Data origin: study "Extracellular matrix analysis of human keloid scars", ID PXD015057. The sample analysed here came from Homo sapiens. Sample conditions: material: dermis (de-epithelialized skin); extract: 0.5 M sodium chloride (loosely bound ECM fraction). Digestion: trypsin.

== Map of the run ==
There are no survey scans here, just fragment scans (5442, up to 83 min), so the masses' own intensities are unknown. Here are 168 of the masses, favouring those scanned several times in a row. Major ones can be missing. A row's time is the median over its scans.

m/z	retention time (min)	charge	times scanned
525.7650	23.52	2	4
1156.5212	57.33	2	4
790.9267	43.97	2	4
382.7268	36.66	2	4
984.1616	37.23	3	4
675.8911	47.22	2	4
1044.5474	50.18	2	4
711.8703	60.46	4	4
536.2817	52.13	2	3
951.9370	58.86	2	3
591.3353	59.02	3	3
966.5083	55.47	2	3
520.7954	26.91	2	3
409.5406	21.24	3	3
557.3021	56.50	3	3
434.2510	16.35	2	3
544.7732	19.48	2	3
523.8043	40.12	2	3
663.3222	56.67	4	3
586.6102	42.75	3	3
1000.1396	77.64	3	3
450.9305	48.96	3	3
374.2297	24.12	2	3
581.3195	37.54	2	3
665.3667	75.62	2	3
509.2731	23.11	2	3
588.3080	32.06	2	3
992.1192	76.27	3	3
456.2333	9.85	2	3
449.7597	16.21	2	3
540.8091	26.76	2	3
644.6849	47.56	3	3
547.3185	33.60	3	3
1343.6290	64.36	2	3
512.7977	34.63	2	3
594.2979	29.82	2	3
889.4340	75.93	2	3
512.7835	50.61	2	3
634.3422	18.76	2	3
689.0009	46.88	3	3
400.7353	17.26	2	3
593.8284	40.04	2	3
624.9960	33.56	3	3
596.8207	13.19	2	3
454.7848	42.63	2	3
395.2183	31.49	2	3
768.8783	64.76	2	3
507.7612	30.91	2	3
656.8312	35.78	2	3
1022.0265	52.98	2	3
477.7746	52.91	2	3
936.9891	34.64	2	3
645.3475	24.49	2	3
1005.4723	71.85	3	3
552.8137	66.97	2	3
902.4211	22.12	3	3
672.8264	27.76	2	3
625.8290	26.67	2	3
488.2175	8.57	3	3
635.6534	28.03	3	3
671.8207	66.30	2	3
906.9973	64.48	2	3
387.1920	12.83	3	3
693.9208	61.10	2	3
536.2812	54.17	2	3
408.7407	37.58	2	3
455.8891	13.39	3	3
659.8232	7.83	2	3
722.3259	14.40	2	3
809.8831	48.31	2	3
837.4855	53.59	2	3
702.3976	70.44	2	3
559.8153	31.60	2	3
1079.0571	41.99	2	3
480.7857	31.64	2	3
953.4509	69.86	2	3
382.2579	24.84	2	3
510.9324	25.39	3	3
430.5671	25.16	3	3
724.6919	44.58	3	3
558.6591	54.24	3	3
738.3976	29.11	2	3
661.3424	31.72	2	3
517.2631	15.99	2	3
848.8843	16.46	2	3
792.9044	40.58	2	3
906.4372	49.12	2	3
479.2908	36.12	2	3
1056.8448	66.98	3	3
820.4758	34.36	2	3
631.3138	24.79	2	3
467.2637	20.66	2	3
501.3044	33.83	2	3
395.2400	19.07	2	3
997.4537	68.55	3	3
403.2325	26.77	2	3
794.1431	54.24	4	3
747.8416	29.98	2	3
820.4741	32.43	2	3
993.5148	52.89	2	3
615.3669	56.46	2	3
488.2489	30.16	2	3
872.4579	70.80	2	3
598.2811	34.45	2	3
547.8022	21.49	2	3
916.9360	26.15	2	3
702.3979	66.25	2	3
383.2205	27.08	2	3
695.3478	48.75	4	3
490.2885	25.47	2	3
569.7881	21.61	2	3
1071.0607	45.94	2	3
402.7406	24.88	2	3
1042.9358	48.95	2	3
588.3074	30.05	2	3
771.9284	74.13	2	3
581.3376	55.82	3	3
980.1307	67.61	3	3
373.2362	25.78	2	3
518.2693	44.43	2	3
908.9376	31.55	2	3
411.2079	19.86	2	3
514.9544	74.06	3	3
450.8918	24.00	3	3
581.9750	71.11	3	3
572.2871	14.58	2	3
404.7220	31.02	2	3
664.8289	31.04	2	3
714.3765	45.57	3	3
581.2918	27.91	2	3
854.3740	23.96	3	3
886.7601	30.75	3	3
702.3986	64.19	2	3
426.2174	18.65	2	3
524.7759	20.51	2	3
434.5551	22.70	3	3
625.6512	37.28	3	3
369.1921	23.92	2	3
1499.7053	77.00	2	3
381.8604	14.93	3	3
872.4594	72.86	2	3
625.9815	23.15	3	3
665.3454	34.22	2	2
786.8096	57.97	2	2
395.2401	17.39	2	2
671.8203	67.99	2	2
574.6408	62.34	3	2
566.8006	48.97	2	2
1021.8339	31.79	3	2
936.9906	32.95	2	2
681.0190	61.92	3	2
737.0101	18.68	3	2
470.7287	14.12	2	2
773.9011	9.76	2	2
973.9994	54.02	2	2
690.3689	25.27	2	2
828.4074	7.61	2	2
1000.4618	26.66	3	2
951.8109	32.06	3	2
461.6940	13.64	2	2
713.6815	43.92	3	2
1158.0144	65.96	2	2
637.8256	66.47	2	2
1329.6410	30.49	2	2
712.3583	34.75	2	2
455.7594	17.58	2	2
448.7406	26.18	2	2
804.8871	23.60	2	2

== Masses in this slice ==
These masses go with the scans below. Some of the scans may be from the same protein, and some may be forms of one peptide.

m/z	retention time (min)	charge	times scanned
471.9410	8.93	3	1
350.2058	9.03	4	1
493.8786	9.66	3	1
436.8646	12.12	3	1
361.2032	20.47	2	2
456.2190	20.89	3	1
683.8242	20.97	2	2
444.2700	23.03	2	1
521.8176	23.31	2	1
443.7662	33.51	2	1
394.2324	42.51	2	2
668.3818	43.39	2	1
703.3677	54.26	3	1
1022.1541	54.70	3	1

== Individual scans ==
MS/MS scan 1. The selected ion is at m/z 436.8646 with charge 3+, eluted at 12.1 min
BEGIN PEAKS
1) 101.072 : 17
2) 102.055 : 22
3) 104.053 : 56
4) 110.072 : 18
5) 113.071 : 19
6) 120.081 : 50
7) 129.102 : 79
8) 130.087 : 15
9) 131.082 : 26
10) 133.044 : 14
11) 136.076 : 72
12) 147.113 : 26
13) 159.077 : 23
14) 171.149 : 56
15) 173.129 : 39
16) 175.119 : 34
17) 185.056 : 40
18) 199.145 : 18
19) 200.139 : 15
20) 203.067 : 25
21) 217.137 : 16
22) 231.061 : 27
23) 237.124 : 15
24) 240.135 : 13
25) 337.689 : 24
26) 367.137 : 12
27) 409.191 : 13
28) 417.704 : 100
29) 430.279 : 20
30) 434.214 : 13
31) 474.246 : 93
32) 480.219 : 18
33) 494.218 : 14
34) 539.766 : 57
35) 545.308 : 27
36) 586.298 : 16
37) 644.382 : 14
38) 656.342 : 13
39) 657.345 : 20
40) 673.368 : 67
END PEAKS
Possible peptides:
* DDMLC(cam)AGNTRR (99%)
Peak labels: immonium M 104.05 | immonium C(cam) 133.04 | y(1) 175.12 | a(2) 203.07 | b(2) 231.06 | y(6)^2+ 337.69 | y(7)-NH3^2+ 409.19 | y(7)^2+ 417.70 | y(8)^2+ 474.25 | y(9)^2+ 539.77 | y(6)-NH3 657.35

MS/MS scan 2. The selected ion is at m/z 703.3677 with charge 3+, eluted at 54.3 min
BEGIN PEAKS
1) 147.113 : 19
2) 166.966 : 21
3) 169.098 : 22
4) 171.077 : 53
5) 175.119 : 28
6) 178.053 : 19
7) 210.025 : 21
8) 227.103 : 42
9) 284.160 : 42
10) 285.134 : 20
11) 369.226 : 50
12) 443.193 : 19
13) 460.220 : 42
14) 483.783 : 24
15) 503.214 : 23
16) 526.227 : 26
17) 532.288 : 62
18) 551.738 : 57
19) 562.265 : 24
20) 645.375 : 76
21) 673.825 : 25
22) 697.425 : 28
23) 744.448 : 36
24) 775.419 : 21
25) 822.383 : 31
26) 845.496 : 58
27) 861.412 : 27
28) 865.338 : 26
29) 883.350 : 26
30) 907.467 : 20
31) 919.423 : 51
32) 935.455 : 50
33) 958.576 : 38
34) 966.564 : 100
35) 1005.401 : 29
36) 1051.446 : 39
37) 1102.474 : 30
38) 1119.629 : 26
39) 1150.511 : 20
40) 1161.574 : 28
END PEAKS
Possible peptides:
* DGHSASGPSSPAVLTVLYPPR (90%)
Peak labels: y(1) 175.12 | y(3) 369.23 | b(12)^2+ 526.23 | y(4) 532.29 | y(5) 645.38 | b(15)-H2O^2+ 673.83 | y(6) 744.45 | y(7) 845.50 | b(10)-H2O 865.34 | b(10) 883.35 | y(8) 958.58 | b(12) 1051.45 | b(13) 1150.51

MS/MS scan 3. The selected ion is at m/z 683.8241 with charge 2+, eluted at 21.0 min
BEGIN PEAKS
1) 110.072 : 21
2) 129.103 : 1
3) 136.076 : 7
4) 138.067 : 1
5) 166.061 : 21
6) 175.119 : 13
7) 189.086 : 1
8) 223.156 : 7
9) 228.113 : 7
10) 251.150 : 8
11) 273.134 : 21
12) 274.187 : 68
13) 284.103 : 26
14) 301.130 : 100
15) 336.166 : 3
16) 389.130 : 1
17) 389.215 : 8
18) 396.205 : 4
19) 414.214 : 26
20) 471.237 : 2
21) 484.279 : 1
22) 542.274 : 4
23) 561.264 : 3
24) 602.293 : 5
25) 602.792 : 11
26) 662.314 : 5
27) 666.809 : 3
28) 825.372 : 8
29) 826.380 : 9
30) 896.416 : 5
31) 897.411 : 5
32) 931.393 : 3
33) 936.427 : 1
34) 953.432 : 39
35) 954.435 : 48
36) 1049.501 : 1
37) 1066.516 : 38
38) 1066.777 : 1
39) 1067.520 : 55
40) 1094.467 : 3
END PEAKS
Possible peptides:
* YHLGAYTGDDVR (99%)
Peak labels: immonium H 110.07 | immonium Y 136.08 | y(1) 175.12 | internal HL-CO 223.16 | internal HL 251.15 | a(2) 273.13 | y(2) 274.19 | b(2) 301.13 | internal TGDD 389.13 | y(3) 389.22 | b(3)-H2O 396.21 | b(3) 414.21 | b(4) 471.24 | b(5) 542.27 | y(5) 561.26 | y(11)^2+ 602.29 | y(6) 662.31 | y(7) 825.37 | y(7) iso1 826.38 | y(8) 896.42 | y(8) iso1 897.41 | y(9) 953.43 | y(10) 1066.52

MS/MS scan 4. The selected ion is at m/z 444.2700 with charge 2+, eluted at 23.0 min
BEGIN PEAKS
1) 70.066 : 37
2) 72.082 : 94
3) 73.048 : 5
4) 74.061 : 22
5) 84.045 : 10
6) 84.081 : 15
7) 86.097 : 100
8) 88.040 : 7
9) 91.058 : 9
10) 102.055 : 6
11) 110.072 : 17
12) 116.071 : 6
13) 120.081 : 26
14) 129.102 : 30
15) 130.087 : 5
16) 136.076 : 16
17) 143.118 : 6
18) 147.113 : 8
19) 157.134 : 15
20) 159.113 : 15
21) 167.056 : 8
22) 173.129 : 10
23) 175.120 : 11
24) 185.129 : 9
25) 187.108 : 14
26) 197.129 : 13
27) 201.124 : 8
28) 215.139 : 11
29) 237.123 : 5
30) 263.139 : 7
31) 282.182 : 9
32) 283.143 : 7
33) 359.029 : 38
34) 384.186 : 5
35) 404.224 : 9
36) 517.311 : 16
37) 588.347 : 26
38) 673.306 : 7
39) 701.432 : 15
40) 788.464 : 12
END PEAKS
Possible peptides:
* VSLAIWAK (99%)
Peak labels: immonium V 72.08 | immonium K-NH3 84.08 | immonium L/I 86.10 | y(1)-H2O 129.10 | y(1)-NH3 130.09 | y(1) 147.11 | internal LA-CO 157.13 | a(2) 159.11 | internal LA 185.13 | b(2) 187.11 | y(2)-NH3 201.12 | b(3)-H2O 282.18 | y(3) 404.22 | y(4) 517.31 | y(5) 588.35 | y(6) 701.43 | y(7) 788.46

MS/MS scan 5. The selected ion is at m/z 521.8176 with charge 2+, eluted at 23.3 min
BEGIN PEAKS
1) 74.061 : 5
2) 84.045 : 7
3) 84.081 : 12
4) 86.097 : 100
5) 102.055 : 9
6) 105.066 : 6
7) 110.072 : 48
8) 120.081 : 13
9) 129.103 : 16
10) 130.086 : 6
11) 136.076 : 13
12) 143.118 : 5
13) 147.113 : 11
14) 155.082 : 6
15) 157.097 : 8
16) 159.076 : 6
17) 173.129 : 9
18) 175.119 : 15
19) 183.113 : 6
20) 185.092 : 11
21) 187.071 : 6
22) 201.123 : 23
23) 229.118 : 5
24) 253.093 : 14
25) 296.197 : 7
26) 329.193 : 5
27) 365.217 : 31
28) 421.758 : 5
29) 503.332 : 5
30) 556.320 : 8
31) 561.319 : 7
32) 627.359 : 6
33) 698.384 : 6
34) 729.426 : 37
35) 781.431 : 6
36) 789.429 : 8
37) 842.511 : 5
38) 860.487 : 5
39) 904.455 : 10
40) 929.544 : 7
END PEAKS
Possible peptides:
* ISLPESLKR (99%)
Peak labels: immonium E-H2O 84.05 | immonium K-NH3 84.08 | immonium L/I 86.10 | immonium E 102.06 | a(2) 173.13 | y(1) 175.12 | b(2)-H2O 183.11 | b(2) 201.12 | b(3)-H2O 296.20 | y(6)^2+ 365.22 | y(7)^2+ 421.76 | y(4) 503.33 | y(6) 729.43 | y(7) 842.51 | y(8) 929.54
Probable co-eluting peptide: GETGPSGPVGPAGAVGPR (3+, m/z 521.60): b(2) 187.07 | y(3) 329.19 | y(6) 556.32 | y(7) 627.36 | y(9) 781.43

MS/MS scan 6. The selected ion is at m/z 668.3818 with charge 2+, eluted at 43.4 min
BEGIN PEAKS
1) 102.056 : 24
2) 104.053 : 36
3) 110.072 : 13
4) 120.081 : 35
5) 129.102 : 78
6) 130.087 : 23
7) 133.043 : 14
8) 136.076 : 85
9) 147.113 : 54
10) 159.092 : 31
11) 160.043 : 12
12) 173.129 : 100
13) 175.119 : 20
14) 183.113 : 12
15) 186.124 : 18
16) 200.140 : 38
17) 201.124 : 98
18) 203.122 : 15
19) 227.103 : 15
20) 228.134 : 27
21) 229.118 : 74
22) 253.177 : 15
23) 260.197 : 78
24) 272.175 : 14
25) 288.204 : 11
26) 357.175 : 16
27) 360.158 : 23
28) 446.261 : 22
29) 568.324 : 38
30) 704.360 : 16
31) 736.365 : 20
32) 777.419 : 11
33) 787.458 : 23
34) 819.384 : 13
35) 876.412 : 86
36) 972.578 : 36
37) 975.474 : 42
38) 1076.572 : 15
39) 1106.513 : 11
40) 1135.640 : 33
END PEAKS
Possible peptides:
* SLYGKDLIADLK (99%)
Peak labels: y(1)-H2O 129.10 | y(1)-NH3 130.09 | immonium Y 136.08 | y(1) 147.11 | a(2) 173.13 | b(2)-H2O 183.11 | internal GK 186.12 | b(2) 201.12 | internal DL 229.12 | y(2) 260.20 | y(4) 446.26 | y(10)^2+ 568.32 | b(7) 777.42 | y(7) 787.46 | y(9) 972.58 | b(10) 1076.57 | y(10) 1135.64

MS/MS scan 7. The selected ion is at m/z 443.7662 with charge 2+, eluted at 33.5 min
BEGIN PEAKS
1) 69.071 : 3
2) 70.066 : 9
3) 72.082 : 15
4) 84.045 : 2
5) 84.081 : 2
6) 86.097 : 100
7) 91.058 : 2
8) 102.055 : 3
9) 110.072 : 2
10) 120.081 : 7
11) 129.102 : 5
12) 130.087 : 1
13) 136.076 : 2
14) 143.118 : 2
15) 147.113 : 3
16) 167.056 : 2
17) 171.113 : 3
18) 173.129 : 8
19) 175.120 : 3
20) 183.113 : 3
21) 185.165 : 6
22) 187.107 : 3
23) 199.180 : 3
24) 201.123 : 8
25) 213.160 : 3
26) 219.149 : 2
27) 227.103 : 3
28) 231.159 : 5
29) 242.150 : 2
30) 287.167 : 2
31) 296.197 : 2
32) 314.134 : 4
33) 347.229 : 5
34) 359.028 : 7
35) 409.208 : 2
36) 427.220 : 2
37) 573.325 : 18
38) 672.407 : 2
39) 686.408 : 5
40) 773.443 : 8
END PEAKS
Relative to scan 5, this peptide measures about 156.10 Da lighter. Recurring here: that scan's b(2). Shifted by that mass, divided by the ion's charge: scan 5's y(4) to 347.23 (y(3) here), y(6) to 573.33 (y(5) here), y(6)^2+ to 287.17 (y(5)^2+ here), y(7) to 686.41 (y(6) here), y(8) to 773.44 (y(7) here).
Possible peptides:
* ISLPESLK (99%)
Peak labels: immonium P 70.07 | immonium E-H2O 84.05 | immonium K-NH3 84.08 | immonium L/I 86.10 | immonium E 102.06 | y(1)-H2O 129.10 | y(1)-NH3 130.09 | y(1) 147.11 | a(2) 173.13 | b(2)-H2O 183.11 | b(2) 201.12 | internal PE 227.10 | y(5)^2+ 287.17 | b(3)-H2O 296.20 | internal PES 314.13 | y(3) 347.23 | internal SLPE 427.22 | y(5) 573.33 | y(6) 686.41 | y(7) 773.44

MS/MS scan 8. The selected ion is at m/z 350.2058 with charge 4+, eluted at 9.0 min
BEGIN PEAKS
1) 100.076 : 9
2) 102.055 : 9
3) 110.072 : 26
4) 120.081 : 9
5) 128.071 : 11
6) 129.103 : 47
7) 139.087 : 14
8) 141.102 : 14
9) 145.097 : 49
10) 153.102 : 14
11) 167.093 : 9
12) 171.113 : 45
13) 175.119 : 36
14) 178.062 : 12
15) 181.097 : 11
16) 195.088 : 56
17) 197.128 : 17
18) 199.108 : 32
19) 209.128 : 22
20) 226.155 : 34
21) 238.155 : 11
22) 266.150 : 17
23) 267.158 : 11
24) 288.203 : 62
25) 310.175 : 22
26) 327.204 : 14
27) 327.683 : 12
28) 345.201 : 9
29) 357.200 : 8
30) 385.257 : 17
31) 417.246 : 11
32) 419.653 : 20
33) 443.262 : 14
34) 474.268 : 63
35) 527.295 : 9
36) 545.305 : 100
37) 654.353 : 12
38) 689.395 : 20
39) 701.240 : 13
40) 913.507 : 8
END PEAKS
Possible peptides:
* KPTPSTLKAGELR (90%)
Peak labels: immonium E 102.06 | internal PT-CO 171.11 | y(1) 175.12 | internal PT-H2O 181.10 | internal PT 199.11 | y(3)^2+ 209.13 | b(2) 226.16 | y(2) 288.20 | b(3)-NH3 310.18 | b(3) 327.20 | y(3) 417.25 | y(4) 474.27 | y(5)-H2O 527.30 | y(5) 545.31

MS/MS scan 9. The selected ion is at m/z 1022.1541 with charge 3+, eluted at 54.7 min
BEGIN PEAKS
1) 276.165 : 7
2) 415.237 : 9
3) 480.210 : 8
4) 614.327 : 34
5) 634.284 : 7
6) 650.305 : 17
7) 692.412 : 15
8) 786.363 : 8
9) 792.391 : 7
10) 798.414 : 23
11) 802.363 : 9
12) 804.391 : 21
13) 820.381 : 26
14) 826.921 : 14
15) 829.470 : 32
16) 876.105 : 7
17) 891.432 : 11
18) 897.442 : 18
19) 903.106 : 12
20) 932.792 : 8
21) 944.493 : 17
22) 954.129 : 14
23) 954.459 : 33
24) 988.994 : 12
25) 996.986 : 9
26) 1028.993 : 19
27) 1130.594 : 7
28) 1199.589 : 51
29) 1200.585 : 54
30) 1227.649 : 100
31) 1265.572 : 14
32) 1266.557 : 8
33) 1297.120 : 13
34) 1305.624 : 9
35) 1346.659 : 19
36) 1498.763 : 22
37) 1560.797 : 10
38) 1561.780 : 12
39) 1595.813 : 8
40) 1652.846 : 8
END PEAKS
Possible peptides:
* GFP(ox)GPPGPDGLP(ox)GSM(ox)GPP(ox)GTPSVDHGFLVTR (20%)
* GFP(ox)GPP(ox)GPDGLP(ox)GSMGPP(ox)GTPSVDHGFLVTR (10%)
The site of the modification is ambiguous.
Peak labels (best match): y(2) 276.17 | y(7)^2+ 415.24 | y(11)^2+ 614.33 | y(6) 692.41 | y(15)^2+ 798.41 | y(16)^2+ 826.92 | y(7) 829.47 | y(17)-H2O^2+ 891.43 | y(8) 944.49 | y(29)^3+ 954.13 | y(29)^3+ iso1 954.46 | y(20)-CH4SO^2+ 996.99 | y(20)^2+ 1028.99 | y(10) 1130.59 | y(11) 1227.65 | b(14) 1265.57 | y(26)^2+ 1297.12 | y(14) 1498.76 | y(15) 1595.81 | y(16) 1652.85

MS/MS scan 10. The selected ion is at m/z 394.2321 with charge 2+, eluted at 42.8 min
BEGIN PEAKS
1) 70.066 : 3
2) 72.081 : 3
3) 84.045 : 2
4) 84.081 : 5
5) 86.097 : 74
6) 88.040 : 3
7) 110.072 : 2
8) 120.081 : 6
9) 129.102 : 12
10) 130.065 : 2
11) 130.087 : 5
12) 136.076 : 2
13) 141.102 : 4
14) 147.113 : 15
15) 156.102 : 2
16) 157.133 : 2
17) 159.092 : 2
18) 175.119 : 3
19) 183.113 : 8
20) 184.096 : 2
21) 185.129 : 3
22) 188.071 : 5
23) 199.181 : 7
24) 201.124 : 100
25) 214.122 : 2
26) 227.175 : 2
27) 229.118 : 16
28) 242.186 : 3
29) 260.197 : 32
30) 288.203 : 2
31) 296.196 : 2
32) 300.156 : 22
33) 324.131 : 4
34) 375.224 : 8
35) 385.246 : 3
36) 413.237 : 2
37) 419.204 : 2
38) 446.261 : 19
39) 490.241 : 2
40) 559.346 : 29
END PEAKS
Compared with scan 6, this peptide measures about 548.30 Da lighter. Recurring here: scan 6's y(1), y(2) and y(4). Shifted by that mass: scan 6's b(7) to 229.12 (b(2) here).
Possible peptides:
* DLIADLK (98%)
Peak labels: immonium K-NH3 84.08 | immonium L/I 86.10 | a(1) 88.04 | y(1)-H2O 129.10 | y(1)-NH3 130.09 | y(1) 147.11 | internal IA-CO 157.13 | internal IA 185.13 | internal LI-CO 199.18 | a(2) 201.12 | internal LI 227.18 | b(2) 229.12 | y(2)-H2O 242.19 | y(2) 260.20 | internal IAD 300.16 | y(3) 375.22 | a(4) 385.25 | b(4) 413.24 | y(4) 446.26 | y(5) 559.35

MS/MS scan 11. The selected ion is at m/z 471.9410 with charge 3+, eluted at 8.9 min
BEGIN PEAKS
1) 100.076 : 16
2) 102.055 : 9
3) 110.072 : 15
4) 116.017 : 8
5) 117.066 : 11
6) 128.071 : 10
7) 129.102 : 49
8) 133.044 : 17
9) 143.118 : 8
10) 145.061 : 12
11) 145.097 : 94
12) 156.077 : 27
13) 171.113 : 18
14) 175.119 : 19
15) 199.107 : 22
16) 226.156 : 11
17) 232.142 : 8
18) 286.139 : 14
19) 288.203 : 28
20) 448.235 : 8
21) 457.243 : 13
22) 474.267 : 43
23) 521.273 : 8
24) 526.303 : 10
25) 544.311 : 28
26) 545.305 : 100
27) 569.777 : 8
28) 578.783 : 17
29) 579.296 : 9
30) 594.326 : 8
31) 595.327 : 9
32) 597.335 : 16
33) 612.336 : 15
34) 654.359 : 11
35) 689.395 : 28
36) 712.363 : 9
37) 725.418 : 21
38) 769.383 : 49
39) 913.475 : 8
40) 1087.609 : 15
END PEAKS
Possible peptides: unassigned

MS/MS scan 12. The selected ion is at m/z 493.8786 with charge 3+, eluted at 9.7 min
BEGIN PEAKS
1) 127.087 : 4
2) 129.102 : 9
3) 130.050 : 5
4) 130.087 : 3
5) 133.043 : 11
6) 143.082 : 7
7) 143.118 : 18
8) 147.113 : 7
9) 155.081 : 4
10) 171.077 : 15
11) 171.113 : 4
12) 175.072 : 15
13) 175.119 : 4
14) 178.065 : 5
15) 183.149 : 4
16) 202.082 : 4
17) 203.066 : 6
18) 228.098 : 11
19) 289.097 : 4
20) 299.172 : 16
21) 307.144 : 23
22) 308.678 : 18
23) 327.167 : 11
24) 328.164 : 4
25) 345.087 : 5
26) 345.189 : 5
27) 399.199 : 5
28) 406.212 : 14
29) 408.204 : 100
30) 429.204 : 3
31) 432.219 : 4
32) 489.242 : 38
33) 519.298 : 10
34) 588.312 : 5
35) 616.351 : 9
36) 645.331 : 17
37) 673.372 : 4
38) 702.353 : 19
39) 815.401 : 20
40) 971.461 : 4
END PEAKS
Possible peptides:
* DSC(cam)QGDSGGPLVC(cam)K (99%)
Peak labels: y(1)-H2O 129.10 | y(1)-NH3 130.09 | immonium C(cam) 133.04 | y(1) 147.11 | a(2) 175.07 | internal SGG 202.08 | b(2) 203.07 | y(2) 307.14 | y(5)^2+ 308.68 | b(3)-H2O 345.09 | y(3) 406.21 | y(4) 519.30 | y(5) 616.35 | y(6) 673.37 | y(10)-H2O 971.46

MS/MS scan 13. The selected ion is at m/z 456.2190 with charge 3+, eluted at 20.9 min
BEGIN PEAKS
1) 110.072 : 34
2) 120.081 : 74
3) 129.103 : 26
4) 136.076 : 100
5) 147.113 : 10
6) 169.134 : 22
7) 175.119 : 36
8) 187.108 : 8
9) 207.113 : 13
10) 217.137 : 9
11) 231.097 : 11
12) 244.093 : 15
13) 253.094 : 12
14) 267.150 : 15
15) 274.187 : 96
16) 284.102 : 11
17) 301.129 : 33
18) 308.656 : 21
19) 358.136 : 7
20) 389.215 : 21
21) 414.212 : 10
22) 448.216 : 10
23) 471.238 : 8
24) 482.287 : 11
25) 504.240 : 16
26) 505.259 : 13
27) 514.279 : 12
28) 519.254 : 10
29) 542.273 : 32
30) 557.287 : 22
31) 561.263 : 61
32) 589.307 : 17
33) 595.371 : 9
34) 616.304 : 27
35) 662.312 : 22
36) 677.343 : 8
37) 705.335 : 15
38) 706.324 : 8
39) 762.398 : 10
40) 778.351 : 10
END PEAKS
Same neutral mass as scan 3, at another charge and at about the same time. Shared peaks include that scan's b(3), b(4), b(5), y(1), y(2), y(3), y(5) and y(6).
Possible peptides:
* YHLGAYTGDDVR (99%)
Peak labels: immonium H 110.07 | immonium Y 136.08 | y(1) 175.12 | y(2) 274.19 | b(2) 301.13 | y(3) 389.22 | b(3) 414.21 | b(4) 471.24 | y(4) 504.24 | a(5) 514.28 | b(5) 542.27 | y(5) 561.26 | y(6) 662.31 | a(6) 677.34 | b(6) 705.34

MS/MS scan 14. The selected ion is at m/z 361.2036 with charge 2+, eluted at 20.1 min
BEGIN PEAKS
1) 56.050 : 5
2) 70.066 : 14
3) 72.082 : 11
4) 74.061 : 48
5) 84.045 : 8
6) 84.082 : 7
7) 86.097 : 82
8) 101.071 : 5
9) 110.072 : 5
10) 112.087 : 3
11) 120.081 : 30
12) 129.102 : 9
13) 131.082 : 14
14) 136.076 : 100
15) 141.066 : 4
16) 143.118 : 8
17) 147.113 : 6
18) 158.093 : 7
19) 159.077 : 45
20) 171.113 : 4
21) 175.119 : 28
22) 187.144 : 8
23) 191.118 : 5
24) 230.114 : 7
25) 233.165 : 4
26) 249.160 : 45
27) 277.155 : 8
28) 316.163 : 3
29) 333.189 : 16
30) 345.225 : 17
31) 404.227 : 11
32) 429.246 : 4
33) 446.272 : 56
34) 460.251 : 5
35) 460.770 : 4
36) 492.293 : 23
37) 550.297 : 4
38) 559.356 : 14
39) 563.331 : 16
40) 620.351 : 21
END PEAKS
Possible peptides:
* TGAFGLR (99%)
Peak labels: a(1) 74.06 | immonium L/I 86.10 | immonium R-NH3 112.09 | immonium F 120.08 | a(2) 131.08 | b(2)-H2O 141.07 | internal GL-CO 143.12 | y(1)-NH3 158.09 | b(2) 159.08 | internal GL 171.11 | y(1) 175.12 | b(3) 230.11 | y(3) 345.23 | y(4) 492.29 | y(5) 563.33 | y(6) 620.35

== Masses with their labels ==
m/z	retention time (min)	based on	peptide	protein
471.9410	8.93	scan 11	unlabelled	-
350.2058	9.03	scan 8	KPTPSTLKAGELR	COL4A1
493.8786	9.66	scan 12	DSC(cam)QGDSGGPLVC(cam)K	TPSB2 (or a close relative)
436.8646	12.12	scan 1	DDMLC(cam)AGNTRR	TPSB2 (or a close relative)
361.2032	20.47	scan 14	TGAFGLR	LAMB2
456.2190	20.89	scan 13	YHLGAYTGDDVR	TPSB2 (or a close relative)
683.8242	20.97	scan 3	YHLGAYTGDDVR	TPSB2 (or a close relative)
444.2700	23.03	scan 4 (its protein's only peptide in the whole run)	VSLAIWAK	TBC1D30 (rests on one peptide)
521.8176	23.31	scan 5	ISLPESLKR	C3
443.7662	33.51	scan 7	ISLPESLK	C3 (or a close relative)
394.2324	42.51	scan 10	DLIADLK	ANXA6
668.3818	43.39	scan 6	SLYGKDLIADLK	ANXA6
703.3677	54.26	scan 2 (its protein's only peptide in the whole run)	DGHSASGPSSPAVLTVLYPPR	SIGLEC1 (rests on one peptide)
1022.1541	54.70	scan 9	GFP(ox)GPPGPDGLP(ox)GSM(ox)GPP(ox)GTPSVDHGFLVTR (only a guess)	COL4A1, if the peptide is right

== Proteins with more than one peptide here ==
- Scans 1, 3, 12 and 13: 3 peptides of Tryptase beta-2 (TPSB2, P20231). These scans cover residues 192-203 and 207-231 of its 275 residues. Each could also come from a close relative.
- Scans 5 and 7: 2 peptides of Complement C3 (C3, P01024). These scans cover residues 282-290 of its 1663 residues. 1 of the peptides could also come from a close relative.
- Scans 6 and 10: 2 peptides of Annexin A6 (ANXA6, P08133). These scans cover residues 64-75 of its 673 residues.